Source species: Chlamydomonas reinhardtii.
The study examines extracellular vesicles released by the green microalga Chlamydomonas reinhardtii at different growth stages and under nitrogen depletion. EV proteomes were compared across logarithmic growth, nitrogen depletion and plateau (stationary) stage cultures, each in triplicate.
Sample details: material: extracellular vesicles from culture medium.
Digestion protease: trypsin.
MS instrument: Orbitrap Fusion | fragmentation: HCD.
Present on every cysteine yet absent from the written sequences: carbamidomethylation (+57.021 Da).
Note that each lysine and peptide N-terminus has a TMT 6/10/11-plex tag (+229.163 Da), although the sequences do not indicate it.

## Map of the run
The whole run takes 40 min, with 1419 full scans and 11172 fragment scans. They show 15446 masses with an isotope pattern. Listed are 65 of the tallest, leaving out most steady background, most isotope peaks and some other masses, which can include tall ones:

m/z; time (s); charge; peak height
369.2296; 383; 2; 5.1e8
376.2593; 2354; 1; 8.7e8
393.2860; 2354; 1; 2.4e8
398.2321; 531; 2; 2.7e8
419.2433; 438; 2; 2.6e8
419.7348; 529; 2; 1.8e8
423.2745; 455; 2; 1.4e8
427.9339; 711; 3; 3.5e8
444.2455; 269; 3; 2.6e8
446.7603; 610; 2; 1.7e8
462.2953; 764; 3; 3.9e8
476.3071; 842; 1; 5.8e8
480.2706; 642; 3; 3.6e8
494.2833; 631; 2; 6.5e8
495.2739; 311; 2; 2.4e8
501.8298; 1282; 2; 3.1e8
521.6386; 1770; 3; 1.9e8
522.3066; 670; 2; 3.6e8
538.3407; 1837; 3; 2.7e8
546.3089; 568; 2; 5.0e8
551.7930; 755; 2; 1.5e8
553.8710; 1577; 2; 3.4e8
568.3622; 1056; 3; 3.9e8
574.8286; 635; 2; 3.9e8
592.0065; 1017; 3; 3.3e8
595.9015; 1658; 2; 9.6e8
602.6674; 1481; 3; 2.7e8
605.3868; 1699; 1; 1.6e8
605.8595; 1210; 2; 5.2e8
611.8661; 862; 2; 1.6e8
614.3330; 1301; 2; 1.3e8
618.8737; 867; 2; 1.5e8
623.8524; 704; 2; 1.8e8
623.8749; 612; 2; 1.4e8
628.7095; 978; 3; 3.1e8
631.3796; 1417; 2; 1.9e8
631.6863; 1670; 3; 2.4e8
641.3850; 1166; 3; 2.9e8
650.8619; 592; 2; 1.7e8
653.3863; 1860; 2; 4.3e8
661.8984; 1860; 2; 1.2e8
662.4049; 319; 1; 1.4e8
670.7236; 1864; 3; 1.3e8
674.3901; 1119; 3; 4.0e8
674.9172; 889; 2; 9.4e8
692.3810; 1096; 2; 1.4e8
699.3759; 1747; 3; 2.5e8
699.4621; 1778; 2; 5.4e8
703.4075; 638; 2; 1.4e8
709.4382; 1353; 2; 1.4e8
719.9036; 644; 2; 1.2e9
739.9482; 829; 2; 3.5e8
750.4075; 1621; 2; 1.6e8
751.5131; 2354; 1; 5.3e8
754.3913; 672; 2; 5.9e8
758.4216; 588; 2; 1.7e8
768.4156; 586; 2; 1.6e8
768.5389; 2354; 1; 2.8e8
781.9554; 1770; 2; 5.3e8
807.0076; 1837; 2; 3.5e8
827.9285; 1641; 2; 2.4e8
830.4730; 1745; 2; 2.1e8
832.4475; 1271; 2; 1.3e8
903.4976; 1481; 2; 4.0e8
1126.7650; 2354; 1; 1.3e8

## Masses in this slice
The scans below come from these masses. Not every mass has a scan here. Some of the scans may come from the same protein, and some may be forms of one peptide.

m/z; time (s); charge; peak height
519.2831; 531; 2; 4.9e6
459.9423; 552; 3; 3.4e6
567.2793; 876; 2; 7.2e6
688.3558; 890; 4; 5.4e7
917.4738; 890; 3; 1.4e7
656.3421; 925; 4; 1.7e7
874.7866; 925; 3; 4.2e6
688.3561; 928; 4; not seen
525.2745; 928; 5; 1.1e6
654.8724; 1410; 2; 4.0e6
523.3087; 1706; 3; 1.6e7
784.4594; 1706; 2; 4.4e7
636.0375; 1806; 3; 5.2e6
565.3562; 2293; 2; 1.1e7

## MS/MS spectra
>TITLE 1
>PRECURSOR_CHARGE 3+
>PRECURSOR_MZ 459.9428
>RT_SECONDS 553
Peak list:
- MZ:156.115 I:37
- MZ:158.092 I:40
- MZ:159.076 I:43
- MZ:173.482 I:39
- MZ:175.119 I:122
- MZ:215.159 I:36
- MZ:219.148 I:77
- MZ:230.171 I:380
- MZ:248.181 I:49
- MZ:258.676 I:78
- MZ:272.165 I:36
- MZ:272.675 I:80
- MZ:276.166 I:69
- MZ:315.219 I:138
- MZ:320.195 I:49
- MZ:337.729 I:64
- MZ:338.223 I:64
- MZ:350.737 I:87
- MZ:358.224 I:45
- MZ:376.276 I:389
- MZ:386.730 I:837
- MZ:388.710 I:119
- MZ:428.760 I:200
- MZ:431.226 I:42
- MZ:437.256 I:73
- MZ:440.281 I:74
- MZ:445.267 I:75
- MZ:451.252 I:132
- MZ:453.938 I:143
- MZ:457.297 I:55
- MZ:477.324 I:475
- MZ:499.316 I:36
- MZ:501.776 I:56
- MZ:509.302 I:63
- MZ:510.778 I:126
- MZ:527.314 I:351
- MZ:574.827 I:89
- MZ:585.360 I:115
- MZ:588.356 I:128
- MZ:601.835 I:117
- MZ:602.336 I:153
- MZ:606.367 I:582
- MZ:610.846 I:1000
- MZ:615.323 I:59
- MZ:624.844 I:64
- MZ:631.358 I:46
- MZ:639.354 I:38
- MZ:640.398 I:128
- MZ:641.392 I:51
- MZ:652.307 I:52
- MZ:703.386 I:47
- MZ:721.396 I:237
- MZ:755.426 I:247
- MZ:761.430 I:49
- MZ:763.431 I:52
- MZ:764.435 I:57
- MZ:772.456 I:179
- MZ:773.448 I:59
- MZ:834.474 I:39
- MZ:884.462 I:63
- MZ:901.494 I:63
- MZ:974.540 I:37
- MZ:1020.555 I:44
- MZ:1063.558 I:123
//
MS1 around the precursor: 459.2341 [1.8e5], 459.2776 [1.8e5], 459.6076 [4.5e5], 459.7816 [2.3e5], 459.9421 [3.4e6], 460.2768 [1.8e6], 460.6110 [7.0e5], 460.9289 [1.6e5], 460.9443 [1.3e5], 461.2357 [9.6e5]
Matched peaks:
376.28 y1 +K
477.32 y2 +T
606.37 y3 +E
721.40 y4 +D
834.47 y5 +L
272.68 b3^2 +RAS
772.46 b5 +LD
386.73 b5^2
901.49 b6 +E
451.25 b6^2
501.78 b7^2 +T
588.36 y3-H2O
703.39 y4-H2O
974.54 y7-H2O
440.28 b2-NH3
527.31 b3-NH3
640.40 b4-NH3
755.43 b5-NH3
884.46 b6-NH3
453.94 precursor-H2O^3
159.08 AS internal
230.17 tag ion
Plausible peptides:
  RASLDETK, confident
Source protein: Oxygen-evolving enhancer protein 3, chloroplastic (PSBQ, P12852)

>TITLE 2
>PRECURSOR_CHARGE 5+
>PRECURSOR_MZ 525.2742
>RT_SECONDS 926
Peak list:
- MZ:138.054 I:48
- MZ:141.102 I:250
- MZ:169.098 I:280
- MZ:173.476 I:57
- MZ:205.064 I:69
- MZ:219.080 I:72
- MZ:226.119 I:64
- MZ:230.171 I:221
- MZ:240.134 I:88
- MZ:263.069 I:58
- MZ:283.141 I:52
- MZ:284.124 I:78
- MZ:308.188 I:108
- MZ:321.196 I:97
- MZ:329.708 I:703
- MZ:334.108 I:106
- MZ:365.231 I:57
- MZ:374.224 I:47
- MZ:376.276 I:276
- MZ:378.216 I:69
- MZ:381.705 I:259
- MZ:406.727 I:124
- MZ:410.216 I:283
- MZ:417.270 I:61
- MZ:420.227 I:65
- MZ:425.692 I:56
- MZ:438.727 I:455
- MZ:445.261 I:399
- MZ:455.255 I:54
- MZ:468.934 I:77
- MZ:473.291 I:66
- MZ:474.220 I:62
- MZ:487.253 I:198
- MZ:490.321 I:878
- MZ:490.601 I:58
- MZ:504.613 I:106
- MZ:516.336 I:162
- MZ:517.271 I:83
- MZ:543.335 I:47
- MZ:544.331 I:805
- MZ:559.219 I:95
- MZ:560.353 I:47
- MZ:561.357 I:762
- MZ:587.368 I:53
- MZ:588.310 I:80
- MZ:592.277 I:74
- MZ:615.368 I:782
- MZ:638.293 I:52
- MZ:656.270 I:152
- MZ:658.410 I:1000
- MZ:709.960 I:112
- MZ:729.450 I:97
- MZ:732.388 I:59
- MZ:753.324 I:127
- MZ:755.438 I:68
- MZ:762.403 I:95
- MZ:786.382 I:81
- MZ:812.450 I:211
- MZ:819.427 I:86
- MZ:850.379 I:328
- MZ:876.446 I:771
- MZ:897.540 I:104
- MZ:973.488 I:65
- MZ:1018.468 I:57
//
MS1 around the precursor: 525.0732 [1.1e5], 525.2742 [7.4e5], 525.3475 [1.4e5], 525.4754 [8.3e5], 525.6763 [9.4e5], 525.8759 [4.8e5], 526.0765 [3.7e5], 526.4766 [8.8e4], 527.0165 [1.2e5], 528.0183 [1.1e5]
Matched peaks:
376.28 y1 +K
490.32 y2 +N
561.36 y3 +A
658.41 y4 +P
329.71 y4^2
729.45 y5 +A
365.23 y5^2
897.54 y7 +PA
374.22 b2 +GS
445.26 b3 +A
544.33 b4 +V
615.37 b5 +A
762.40 b6 +M(ox)
819.43 b7 +G
876.45 b8 +G
973.49 b9 +P
473.29 y2-NH3
321.20 y4-NH3^2
812.45 b8-CH4SO
417.27 a3
516.34 a4
141.10 PA-CO internal
169.10 PA internal
205.06 M(ox)G internal
219.08 AM(ox) internal
226.12 PQ internal
240.13 PAA internal
263.07 M(ox)D internal
283.14 PAN internal
284.12 DPA internal
334.11 AM(ox)D internal
420.23 PPPQ internal
559.22 PQAM(ox)D internal
656.27 PPQAM(ox)D internal
230.17 tag ion
Plausible peptides:
  GSAVAM(ox)GGPPPPQAM(ox)DPAAPANK, confident
Source protein: Detergent resistant membrane protein-2 (Q1ALD6)

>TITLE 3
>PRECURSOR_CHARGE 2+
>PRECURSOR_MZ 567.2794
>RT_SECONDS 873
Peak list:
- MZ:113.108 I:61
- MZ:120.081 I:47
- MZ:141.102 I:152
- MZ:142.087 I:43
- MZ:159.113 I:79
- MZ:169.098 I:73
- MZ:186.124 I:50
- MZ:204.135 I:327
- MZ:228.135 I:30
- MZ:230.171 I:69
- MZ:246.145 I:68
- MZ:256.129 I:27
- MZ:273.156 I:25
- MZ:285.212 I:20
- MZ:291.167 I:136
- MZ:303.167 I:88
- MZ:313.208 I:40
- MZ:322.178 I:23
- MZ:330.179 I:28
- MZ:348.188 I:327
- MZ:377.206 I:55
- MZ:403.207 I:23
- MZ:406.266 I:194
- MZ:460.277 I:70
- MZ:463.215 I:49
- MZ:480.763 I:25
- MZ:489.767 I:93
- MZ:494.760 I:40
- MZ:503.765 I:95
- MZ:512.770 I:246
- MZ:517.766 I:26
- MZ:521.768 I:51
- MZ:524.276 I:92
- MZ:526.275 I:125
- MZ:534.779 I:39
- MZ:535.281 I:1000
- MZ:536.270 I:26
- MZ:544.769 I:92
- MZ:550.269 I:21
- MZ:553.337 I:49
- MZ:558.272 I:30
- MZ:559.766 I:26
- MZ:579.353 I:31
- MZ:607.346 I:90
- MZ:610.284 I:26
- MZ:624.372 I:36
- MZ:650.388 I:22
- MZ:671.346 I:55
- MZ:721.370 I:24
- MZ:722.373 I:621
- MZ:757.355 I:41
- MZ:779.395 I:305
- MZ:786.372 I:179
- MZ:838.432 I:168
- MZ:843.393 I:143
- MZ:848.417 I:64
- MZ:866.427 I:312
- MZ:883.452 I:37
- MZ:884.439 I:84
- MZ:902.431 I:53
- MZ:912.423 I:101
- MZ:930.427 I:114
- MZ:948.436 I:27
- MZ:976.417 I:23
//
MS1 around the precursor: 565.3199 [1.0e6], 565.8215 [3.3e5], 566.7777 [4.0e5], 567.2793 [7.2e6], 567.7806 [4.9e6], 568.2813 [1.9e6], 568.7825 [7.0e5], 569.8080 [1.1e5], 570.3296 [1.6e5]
Matched peaks: no assignments
Plausible peptides: unknown

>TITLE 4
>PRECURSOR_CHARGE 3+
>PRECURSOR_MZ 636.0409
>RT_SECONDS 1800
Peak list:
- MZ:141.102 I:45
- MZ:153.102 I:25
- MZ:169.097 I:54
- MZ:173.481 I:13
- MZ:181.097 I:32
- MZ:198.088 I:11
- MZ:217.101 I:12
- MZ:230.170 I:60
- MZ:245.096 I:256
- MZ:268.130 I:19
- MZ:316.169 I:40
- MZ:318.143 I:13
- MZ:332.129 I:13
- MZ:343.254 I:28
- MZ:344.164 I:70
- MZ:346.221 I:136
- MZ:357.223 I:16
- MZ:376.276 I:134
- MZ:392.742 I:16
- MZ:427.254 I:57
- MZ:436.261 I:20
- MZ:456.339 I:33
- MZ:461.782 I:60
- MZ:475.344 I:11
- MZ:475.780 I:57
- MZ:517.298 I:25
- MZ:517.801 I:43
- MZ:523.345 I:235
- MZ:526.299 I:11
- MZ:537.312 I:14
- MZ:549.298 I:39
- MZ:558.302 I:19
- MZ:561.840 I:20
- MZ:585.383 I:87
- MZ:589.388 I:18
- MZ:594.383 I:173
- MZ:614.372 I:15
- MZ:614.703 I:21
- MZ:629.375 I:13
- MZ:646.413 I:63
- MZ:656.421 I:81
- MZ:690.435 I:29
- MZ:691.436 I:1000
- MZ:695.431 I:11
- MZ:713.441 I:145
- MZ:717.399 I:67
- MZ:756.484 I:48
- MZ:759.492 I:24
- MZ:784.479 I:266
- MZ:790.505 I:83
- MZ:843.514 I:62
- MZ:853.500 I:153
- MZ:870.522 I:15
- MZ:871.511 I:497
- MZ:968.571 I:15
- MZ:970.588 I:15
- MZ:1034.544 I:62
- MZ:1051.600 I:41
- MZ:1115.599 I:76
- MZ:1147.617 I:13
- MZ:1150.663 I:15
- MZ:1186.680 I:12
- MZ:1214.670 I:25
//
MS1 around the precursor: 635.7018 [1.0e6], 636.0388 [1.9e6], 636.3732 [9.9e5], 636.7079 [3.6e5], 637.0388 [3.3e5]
Matched peaks:
376.28 y1 +K
523.35 y2 +F
594.38 y3 +A
691.44 y4 +P
346.22 y4^2
790.51 y5 +V
517.80 y7^2 +PM(ox)
343.25 b1 +L
456.34 b2 +L
585.38 b3 +E
656.42 b4 +A
713.44 b5 +G
784.48 b6 +A
871.51 b7 +S
968.57 b8 +P
1115.60 b9 +M(ox)
1214.67 b10 +V
970.59 y7-CH4SO
695.43 b5-H2O
853.50 b7-H2O
1051.60 b9-CH4SO
1150.66 b10-CH4SO
756.48 a6
843.51 a7
1186.68 a10
614.37 precursor-CH4SO^3
141.10 PA-CO internal
169.10 PA internal
217.10 PM(ox)-CO internal
245.10 PM(ox) internal
316.17 PAF internal
332.13 SPM(ox) internal
344.16 PM(ox)V internal
230.17 tag ion
614.70 precursor-CH4SO^3 iso1
Plausible peptides:
  LLEAGASPM(ox)VPAFK isolated at M+1, probable
Source protein: Flagellar associated protein (CHLRE_14g614850v5, A0A2K3CXH6)

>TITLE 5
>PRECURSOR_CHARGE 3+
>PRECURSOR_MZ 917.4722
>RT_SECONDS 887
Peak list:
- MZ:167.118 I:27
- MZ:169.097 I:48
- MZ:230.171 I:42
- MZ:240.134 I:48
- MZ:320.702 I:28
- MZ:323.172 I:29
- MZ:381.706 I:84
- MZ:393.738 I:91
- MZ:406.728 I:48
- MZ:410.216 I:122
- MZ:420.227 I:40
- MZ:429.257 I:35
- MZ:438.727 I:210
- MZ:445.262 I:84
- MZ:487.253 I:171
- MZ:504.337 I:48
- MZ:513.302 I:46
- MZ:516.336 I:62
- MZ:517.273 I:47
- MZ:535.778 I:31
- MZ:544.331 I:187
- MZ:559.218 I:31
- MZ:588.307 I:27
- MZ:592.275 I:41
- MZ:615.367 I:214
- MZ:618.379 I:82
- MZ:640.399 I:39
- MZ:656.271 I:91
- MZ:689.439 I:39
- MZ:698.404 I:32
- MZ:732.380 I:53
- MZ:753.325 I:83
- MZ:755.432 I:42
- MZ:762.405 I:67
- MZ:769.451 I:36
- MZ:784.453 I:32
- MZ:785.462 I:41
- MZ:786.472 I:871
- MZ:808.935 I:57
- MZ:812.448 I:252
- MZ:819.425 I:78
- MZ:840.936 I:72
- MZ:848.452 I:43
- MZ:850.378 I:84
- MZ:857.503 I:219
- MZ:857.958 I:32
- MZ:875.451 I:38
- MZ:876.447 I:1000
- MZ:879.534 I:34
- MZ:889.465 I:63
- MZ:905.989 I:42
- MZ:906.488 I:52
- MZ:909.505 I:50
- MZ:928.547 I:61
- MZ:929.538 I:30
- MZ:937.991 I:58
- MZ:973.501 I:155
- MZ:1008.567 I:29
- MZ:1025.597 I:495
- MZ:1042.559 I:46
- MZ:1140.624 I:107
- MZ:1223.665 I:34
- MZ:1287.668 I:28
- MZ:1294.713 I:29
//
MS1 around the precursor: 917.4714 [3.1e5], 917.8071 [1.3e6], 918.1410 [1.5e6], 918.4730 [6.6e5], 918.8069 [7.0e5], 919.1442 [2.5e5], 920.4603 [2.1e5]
Compared with scan 2, this peptide measures about 128.06 Da heavier. Shared peaks include scan 2's b3, b4, b5, b6, b7, b8 and b9. Moved by the same mass, divided by the ion's charge: that scan's y1 to 504.34 (y2 here), y2 to 618.38 (y3 here), y4 to 786.47 (y5 here), y4^2 to 393.74 (y5^2 here), y5 to 857.50 (y6 here).
Matched peaks:
504.34 y2 +KQ
618.38 y3 +N
786.47 y5 +PA
393.74 y5^2
857.50 y6 +A
429.26 y6^2
928.55 y7 +A
1025.60 y8 +P
513.30 y8^2
1140.62 y9 +D
1287.67 y10 +M(ox)
840.94 y14^2
889.47 y15^2 +P
937.99 y16^2 +P
445.26 b3 +GSA
544.33 b4 +V
615.37 b5 +A
762.41 b6 +M(ox)
819.43 b7 +G
876.45 b8 +G
973.50 b9 +P
1008.57 y8-NH3
1223.67 y10-CH4SO
808.94 y14-CH4SO^2
905.99 y16-CH4SO^2
698.40 b6-CH4SO
755.43 b7-CH4SO
812.45 b8-CH4SO
909.51 b9-CH4SO
516.34 a4
848.45 a8
169.10 PA internal
240.13 PAA internal
323.17 PPQ internal
420.23 PPPQ internal
559.22 PQAM(ox)D internal
640.40 PANK internal
656.27 PPQAM(ox)D internal
230.17 tag ion
906.49 y16-CH4SO^2 iso1
Plausible peptides:
  GSAVAM(ox)GGPPPPQAM(ox)DPAAPANKQ, confident
Source protein: Detergent resistant membrane protein-2 (Q1ALD6)

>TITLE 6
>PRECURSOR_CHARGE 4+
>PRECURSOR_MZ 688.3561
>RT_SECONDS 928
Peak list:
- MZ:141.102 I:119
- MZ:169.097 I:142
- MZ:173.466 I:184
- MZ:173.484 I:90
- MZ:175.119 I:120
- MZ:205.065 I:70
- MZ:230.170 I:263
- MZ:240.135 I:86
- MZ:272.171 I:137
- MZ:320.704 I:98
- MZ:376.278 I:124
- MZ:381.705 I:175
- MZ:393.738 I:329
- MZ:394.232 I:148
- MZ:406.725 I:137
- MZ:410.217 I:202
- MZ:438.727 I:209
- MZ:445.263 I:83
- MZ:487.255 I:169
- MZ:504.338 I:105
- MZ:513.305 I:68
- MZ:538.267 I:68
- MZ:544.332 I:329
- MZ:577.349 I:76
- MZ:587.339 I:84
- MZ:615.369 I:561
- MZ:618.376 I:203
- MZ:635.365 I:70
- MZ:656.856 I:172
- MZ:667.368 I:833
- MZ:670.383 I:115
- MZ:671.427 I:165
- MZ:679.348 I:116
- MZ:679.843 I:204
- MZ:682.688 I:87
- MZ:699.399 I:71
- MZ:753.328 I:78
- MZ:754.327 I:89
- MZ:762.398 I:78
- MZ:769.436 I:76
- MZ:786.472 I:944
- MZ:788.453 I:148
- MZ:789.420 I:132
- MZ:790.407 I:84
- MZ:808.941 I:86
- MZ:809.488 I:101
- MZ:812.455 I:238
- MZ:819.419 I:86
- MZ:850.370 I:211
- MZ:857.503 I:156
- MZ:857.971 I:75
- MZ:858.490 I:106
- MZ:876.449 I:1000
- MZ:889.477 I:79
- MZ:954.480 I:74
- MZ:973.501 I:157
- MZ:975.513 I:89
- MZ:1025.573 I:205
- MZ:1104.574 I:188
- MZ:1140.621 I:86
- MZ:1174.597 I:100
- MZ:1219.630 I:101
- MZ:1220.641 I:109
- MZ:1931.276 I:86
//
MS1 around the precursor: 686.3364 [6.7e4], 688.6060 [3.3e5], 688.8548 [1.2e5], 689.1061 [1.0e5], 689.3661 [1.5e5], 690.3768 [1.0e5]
Same neutral mass as scan 5, at another charge. The peaks in common include scan 5's b9, y2, y3, y5, y5^2, y6, y8^2 and y9.
Matched peaks:
504.34 y2 +KQ
618.38 y3 +N
786.47 y5 +PA
393.74 y5^2
857.50 y6 +A
513.31 y8^2 +PA
1140.62 y9 +D
679.84 y11^2 +AM(ox)
445.26 b3 +GSA
544.33 b4 +V
615.37 b5 +A
762.40 b6 +M(ox)
819.42 b7 +G
876.45 b8 +G
973.50 b9 +P
769.44 y5-NH3
812.46 b8-CH4SO
240.14 PAA internal
230.17 tag ion
Plausible peptides:
  GSAVAM(ox)GGPPPPQAM(ox)DPAAPANKQ, confident
Source protein: Detergent resistant membrane protein-2 (Q1ALD6)

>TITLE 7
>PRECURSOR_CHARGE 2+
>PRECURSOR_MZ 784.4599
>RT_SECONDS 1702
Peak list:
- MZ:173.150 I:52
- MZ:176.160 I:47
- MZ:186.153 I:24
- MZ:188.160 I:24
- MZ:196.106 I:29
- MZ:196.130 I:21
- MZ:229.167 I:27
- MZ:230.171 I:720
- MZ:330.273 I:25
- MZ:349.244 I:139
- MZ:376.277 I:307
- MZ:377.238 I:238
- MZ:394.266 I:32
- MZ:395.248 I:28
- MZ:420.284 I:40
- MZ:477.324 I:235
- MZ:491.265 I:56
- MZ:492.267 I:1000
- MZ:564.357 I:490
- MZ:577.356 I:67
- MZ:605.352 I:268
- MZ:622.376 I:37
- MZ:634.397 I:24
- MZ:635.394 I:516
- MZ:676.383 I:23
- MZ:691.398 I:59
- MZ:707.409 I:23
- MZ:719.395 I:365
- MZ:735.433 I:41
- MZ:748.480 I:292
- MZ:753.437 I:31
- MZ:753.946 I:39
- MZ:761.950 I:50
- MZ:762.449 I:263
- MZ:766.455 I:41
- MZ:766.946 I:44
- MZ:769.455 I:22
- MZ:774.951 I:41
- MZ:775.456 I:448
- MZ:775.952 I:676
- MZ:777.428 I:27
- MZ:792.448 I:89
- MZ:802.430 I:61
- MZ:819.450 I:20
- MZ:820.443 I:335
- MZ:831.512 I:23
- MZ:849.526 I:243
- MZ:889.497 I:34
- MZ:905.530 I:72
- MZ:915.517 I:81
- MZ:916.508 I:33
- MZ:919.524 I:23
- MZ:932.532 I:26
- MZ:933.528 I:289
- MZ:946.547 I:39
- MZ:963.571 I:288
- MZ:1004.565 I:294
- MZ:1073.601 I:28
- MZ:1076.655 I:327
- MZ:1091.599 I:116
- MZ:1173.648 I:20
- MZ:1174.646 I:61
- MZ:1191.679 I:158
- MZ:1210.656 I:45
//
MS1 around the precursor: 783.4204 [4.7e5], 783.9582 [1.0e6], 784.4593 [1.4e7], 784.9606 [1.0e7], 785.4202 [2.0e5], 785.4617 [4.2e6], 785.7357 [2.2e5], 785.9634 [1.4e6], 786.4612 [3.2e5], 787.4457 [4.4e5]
Matched peaks:
376.28 y1 +K
477.32 y2 +T
564.36 y3 +S
635.39 y4 +A
748.48 y5 +L
849.53 y6 +T
963.57 y7 +N
1076.66 y8 +L
1191.68 y9 +D
377.24 b1 +F
492.27 b2 +D
605.35 b3 +L
719.40 b4 +N
820.44 b5 +T
933.53 b6 +L
1004.57 b7 +A
1091.60 b8 +S
831.51 y6-H2O
946.55 y7-NH3
802.43 b5-H2O
915.52 b6-H2O
916.51 b6-NH3
349.24 a1
577.36 a3
691.40 a4
792.45 a5
905.53 a6
775.46 precursor-H2O^2
775.95 precursor-NH3^2
230.17 tag ion
Plausible peptides:
  FDLNTLASTK, confident
Source protein: Oxygen-evolving enhancer protein 3, chloroplastic (PSBQ, P12852)

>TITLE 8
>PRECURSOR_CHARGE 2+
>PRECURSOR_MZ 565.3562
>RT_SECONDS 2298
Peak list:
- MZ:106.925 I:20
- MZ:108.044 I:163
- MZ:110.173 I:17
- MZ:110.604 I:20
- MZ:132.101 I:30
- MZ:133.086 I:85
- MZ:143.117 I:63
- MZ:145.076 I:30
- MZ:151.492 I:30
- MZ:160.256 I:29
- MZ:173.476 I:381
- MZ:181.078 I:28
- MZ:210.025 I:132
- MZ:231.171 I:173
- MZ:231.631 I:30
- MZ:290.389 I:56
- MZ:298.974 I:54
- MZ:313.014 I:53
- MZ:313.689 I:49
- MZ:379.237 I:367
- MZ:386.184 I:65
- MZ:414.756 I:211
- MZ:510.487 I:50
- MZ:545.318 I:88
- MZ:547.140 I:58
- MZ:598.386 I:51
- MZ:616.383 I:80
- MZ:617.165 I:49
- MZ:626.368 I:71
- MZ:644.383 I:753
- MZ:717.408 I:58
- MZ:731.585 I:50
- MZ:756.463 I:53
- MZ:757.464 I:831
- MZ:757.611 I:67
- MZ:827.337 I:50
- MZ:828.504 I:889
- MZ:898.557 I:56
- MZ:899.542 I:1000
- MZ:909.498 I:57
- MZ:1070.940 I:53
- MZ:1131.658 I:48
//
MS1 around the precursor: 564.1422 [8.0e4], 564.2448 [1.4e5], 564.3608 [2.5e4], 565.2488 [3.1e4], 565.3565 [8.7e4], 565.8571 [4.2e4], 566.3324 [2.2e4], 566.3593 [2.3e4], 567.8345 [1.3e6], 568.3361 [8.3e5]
Matched peaks:
132.10 y1 +L
231.17 y2 +V
545.32 b3 +LDS
644.38 b4 +V
757.46 b5 +L
828.50 b6 +A
899.54 b7 +A
626.37 b4-H2O
616.38 a4
Plausible peptides:
  LDSVLAAVL, confident
Source protein: Oxygen-evolving enhancer protein 3, chloroplastic (PSBQ, P12852)

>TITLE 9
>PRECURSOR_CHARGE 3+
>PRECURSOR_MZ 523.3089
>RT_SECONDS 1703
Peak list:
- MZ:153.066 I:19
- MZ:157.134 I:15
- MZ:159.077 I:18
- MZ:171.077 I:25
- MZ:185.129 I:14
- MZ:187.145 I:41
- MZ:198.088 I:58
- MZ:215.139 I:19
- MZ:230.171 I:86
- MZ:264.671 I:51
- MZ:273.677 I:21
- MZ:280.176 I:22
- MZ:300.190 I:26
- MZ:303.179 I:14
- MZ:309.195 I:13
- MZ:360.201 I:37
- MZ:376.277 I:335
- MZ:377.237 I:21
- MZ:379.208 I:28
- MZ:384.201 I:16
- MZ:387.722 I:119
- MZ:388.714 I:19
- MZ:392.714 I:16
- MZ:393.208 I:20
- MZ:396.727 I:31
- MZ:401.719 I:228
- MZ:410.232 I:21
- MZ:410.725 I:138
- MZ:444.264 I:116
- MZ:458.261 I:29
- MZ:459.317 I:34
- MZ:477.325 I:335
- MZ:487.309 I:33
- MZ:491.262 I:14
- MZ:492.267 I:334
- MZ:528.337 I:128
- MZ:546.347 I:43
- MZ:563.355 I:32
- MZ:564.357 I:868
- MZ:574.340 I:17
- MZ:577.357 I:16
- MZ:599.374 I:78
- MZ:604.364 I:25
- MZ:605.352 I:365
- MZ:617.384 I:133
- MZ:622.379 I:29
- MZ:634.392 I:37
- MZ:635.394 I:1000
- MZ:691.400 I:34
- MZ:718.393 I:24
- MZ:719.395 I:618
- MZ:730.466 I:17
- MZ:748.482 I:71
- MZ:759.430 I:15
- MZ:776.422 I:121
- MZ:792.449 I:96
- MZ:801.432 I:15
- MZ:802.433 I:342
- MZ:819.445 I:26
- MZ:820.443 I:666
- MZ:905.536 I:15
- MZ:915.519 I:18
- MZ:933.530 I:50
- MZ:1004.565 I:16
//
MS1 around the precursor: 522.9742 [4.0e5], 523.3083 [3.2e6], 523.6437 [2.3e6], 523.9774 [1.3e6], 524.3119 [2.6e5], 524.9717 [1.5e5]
Same neutral mass as scan 7, in a different charge state and at about the same time. Shared peaks include that scan's b5, b6, b7, y1, y2, y3, y4 and y5.
Matched peaks:
376.28 y1 +K
477.33 y2 +T
564.36 y3 +S
635.39 y4 +A
748.48 y5 +L
377.24 b1 +F
492.27 b2 +D
605.35 b3 +L
719.40 b4 +N
820.44 b5 +T
933.53 b6 +L
1004.57 b7 +A
459.32 y2-H2O
546.35 y3-H2O
273.68 y3-H2O^2
617.38 y4-H2O
309.20 y4-H2O^2
730.47 y5-H2O
802.43 b5-H2O
915.52 b6-H2O
577.36 a3
691.40 a4
792.45 a5
905.54 a6
157.13 LA-CO internal
159.08 AS internal
185.13 LA internal
187.15 TL-CO internal
215.14 TL internal
230.17 tag ion
Plausible peptides:
  FDLNTLASTK, confident
Source protein: Oxygen-evolving enhancer protein 3, chloroplastic (PSBQ, P12852)

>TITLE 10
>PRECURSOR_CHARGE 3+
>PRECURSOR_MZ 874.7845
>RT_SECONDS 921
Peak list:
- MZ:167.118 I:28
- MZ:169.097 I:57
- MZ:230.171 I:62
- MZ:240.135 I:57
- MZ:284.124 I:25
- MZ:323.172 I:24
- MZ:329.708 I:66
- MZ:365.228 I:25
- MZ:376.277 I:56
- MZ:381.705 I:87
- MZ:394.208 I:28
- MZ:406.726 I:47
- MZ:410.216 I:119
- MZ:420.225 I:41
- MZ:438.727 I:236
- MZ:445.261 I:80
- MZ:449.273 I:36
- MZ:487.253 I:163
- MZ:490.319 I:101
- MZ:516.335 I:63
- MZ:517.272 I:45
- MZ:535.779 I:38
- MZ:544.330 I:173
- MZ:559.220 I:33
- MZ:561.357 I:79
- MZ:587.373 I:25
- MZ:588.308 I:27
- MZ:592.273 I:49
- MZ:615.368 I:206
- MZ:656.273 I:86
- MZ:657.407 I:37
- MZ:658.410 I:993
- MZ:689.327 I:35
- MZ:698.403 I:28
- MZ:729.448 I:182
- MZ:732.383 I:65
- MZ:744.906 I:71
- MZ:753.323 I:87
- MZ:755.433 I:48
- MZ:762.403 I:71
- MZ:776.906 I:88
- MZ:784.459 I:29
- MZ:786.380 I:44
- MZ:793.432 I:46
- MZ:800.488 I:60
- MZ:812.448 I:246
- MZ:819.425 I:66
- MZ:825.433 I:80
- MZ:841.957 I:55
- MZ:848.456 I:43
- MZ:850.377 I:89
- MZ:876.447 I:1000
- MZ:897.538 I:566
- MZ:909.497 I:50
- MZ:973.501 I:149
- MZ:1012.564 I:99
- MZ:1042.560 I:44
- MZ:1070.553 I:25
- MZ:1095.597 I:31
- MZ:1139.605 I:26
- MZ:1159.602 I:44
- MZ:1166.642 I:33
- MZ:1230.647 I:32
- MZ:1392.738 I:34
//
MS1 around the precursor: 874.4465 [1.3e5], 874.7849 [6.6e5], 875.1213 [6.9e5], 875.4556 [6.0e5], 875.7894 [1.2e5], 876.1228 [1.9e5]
The same neutral mass as scan 2, at another charge and at about the same time. Shared peaks include that scan's y1, y2, y3, y4, y4^2, y5, y5^2 and y7.
Matched peaks:
376.28 y1 +K
490.32 y2 +N
561.36 y3 +A
658.41 y4 +P
329.71 y4^2
729.45 y5 +A
365.23 y5^2
800.49 y6 +A
897.54 y7 +P
449.27 y7^2
1012.56 y8 +D
1159.60 y9 +M(ox)
1230.65 y10 +A
776.91 y13^2 +PPQ
825.43 y14^2 +P
445.26 b3 +GSA
544.33 b4 +V
615.37 b5 +A
762.40 b6 +M(ox)
819.43 b7 +G
876.45 b8 +G
973.50 b9 +P
1070.55 b10 +P
1095.60 y9-CH4SO
1166.64 y10-CH4SO
744.91 y13-CH4SO^2
793.43 y14-CH4SO^2
698.40 b6-CH4SO
812.45 b8-CH4SO
909.50 b9-CH4SO
516.34 a4
587.37 a5
848.46 a8
1042.56 a10
169.10 PA internal
240.14 PAA internal
284.12 DPA internal
323.17 PPQ internal
394.21 PPQA internal
420.23 PPPQ internal
559.22 PQAM(ox)D internal
656.27 PPQAM(ox)D internal
230.17 tag ion
Plausible peptides:
  GSAVAM(ox)GGPPPPQAM(ox)DPAAPANK, confident
Source protein: Detergent resistant membrane protein-2 (Q1ALD6)

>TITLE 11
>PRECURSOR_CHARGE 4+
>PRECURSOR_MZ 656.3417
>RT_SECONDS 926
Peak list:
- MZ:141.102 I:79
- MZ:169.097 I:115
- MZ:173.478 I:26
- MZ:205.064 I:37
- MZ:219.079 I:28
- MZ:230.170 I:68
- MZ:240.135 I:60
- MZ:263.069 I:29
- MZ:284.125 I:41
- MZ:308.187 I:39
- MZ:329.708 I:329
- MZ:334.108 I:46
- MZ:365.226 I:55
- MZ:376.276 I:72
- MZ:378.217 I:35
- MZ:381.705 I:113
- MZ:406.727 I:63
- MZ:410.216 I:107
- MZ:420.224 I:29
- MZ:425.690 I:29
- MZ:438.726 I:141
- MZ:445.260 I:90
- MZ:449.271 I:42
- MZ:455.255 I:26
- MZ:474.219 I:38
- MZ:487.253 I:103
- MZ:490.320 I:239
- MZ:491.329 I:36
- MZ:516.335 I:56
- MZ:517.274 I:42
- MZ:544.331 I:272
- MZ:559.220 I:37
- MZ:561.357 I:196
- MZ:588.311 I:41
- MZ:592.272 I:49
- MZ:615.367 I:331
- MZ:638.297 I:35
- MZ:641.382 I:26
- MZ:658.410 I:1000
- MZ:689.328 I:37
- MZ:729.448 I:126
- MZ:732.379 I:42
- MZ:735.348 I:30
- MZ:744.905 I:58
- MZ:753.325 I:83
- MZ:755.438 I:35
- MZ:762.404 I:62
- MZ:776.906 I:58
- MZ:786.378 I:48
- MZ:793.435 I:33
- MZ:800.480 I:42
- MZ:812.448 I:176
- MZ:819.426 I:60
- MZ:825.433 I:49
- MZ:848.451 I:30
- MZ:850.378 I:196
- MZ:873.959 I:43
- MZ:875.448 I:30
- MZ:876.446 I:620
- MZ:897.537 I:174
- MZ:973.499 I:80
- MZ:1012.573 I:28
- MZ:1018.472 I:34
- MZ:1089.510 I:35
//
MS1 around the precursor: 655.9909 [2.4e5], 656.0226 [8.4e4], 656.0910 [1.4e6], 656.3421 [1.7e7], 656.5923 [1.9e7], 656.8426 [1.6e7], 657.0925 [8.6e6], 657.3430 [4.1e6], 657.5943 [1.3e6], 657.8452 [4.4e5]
Same neutral mass as scan 2, in a different charge state and at about the same time. Shared peaks include scan 2's y1, y2, y3, y4, y4^2, y5, y5^2 and y7.
Matched peaks:
376.28 y1 +K
490.32 y2 +N
561.36 y3 +A
658.41 y4 +P
329.71 y4^2
729.45 y5 +A
365.23 y5^2
800.48 y6 +A
897.54 y7 +P
449.27 y7^2
1012.57 y8 +D
776.91 y13^2
825.43 y14^2 +P
873.96 y15^2 +P
445.26 b3 +GSA
544.33 b4 +V
615.37 b5 +A
762.40 b6 +M(ox)
819.43 b7 +G
876.45 b8 +G
973.50 b9 +P
641.38 y4-NH3
744.91 y13-CH4SO^2
793.44 y14-CH4SO^2
812.45 b8-CH4SO
516.34 a4
848.45 a8
141.10 PA-CO internal
169.10 PA internal
205.06 M(ox)G internal
219.08 AM(ox) internal
240.14 PAA internal
263.07 M(ox)D internal
284.13 DPA internal
334.11 AM(ox)D internal
420.22 PPPQ internal
517.27 PPPPQ internal
559.22 PQAM(ox)D internal
588.31 PPPPQA internal
638.30 PPPQAM(ox) internal
230.17 tag ion
Plausible peptides:
  GSAVAM(ox)GGPPPPQAM(ox)DPAAPANK, confident
Source protein: Detergent resistant membrane protein-2 (Q1ALD6)

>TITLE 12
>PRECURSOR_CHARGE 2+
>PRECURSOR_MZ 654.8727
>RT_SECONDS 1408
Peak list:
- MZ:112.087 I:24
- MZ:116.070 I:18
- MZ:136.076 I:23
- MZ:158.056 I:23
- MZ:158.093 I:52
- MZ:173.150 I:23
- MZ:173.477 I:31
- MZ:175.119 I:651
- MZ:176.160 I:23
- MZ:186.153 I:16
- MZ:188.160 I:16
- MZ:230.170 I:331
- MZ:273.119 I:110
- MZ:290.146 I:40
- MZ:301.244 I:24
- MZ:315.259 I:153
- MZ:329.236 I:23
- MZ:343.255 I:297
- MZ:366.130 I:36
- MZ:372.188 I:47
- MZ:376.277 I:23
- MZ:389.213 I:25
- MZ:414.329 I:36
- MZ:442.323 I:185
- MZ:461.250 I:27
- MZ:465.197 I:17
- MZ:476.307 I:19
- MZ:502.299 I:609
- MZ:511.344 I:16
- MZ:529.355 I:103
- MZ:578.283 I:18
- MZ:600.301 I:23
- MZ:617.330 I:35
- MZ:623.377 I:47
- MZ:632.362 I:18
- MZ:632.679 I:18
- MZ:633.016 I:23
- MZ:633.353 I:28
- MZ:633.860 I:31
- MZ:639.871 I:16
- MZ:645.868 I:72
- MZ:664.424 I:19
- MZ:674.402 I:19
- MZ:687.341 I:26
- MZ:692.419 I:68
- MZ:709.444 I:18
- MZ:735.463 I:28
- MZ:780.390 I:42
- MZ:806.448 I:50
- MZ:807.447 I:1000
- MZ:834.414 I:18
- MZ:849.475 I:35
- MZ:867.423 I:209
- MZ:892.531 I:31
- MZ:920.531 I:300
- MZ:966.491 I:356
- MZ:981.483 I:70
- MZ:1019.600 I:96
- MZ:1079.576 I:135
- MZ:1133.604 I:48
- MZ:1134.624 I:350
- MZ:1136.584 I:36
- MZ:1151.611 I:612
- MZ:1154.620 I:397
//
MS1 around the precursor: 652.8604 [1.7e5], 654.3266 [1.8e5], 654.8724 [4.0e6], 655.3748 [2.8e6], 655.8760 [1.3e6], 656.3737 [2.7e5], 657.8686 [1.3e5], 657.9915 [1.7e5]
Matched peaks:
175.12 y1 +R
290.15 y2 +D
389.21 y3 +V
502.30 y4 +I
617.33 y5 +D
780.39 y6 +Y
867.42 y7 +S
966.49 y8 +V
343.26 b1 +L
442.32 b2 +V
529.36 b3 +S
692.42 b4 +Y
807.45 b5 +D
920.53 b6 +I
1019.60 b7 +V
1134.62 b8 +D
158.09 y1-NH3
273.12 y2-NH3
372.19 y3-NH3
600.30 y5-NH3
511.34 b3-H2O
674.40 b4-H2O
315.26 a1
414.33 a2
664.42 a4
892.53 a6
645.87 precursor-H2O^2
366.13 SYD internal
465.20 VSYD internal
112.09 Imm-R-NH3
136.08 Imm-Y
230.17 tag ion
Plausible peptides:
  LVSYDIVDR, confident
Source protein: Uncharacterized protein (CHLRE_02g080600v5, A0A2K3E0I1)

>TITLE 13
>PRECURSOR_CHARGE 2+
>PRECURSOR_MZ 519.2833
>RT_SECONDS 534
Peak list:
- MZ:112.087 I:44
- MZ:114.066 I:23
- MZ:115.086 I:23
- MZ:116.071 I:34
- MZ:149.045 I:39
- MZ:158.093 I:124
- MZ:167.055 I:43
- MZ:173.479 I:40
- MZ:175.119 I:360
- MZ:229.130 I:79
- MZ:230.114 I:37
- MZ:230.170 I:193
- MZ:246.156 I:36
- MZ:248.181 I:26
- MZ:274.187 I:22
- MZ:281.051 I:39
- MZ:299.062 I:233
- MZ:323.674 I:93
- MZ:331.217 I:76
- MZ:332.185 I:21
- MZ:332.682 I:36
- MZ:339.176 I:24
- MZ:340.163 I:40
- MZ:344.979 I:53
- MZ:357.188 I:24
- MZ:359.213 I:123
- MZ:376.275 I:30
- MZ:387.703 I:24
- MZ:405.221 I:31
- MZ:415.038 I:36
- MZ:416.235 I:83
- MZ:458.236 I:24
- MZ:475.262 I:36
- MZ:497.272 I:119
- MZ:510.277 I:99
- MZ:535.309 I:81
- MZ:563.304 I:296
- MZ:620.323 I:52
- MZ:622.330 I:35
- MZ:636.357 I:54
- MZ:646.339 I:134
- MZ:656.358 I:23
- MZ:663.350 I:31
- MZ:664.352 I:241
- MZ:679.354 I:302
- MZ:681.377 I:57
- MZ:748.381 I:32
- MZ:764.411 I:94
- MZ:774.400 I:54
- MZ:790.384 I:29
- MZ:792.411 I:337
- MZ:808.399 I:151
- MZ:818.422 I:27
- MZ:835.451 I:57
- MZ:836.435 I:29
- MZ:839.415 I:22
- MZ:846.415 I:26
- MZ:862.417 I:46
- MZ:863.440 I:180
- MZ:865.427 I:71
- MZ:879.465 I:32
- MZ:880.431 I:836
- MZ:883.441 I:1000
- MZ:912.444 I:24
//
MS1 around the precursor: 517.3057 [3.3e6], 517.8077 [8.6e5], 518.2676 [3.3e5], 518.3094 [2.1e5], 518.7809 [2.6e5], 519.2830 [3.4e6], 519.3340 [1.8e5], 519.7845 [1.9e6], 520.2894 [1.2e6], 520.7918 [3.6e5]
Matched peaks:
175.12 y1 +R
246.16 y2 +A
475.26 y4 +TQ
622.33 y5 +F
679.35 y6 +G
359.21 b1 +E
416.24 b2 +G
563.30 b3 +F
664.35 b4 +T
792.41 b5 +Q
863.44 b6 +A
158.09 y1-NH3
229.13 y2-NH3
357.19 y3-NH3
458.24 y4-NH3
646.34 b4-H2O
774.40 b5-H2O
846.42 b6-NH3
331.22 a1
535.31 a3
636.36 a4
764.41 a5
835.45 a6
510.28 precursor-H2O^2
230.11 TQ internal
112.09 Imm-R-NH3
230.17 tag ion
Plausible peptides:
  EGFTQAR, confident
Source protein: Oxygen-evolving enhancer protein 3, chloroplastic (PSBQ, P12852)

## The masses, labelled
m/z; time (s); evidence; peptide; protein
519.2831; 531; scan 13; EGFTQAR; PSBQ
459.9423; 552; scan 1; RASLDETK; PSBQ
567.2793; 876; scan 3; no label; -
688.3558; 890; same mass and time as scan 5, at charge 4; GSAVAM(ox)GGPPPPQAM(ox)DPAAPANKQ; Detergent resistant membrane protein-2 (Q1ALD6)
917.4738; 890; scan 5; GSAVAM(ox)GGPPPPQAM(ox)DPAAPANKQ; Detergent resistant membrane protein-2 (Q1ALD6)
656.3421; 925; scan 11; GSAVAM(ox)GGPPPPQAM(ox)DPAAPANK; Detergent resistant membrane protein-2 (Q1ALD6)
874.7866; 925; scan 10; GSAVAM(ox)GGPPPPQAM(ox)DPAAPANK; Detergent resistant membrane protein-2 (Q1ALD6)
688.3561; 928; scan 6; GSAVAM(ox)GGPPPPQAM(ox)DPAAPANKQ; Detergent resistant membrane protein-2 (Q1ALD6)
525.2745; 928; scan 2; GSAVAM(ox)GGPPPPQAM(ox)DPAAPANK; Detergent resistant membrane protein-2 (Q1ALD6)
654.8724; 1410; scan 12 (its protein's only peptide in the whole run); LVSYDIVDR; Uncharacterized protein (A0A2K3E0I1) (rests on one peptide)
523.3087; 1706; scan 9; FDLNTLASTK; PSBQ
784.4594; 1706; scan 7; FDLNTLASTK; PSBQ
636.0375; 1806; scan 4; LLEAGASPM(ox)VPAFK isolated at M+1; Flagellar associated protein (A0A2K3CXH6)
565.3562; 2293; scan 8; LDSVLAAVL; PSBQ

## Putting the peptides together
- Scans 1, 7, 8, 9 and 13: 4 peptides of Oxygen-evolving enhancer protein 3, chloroplastic (PSBQ, P12852). These scans cover residues 85-98, 137-146 and 191-199 of its 199 residues.
- Scans 2, 5, 6, 10 and 11: 2 peptides of Detergent resistant membrane protein-2 (Q1ALD6). These scans cover residues 128-151 of its 151 residues.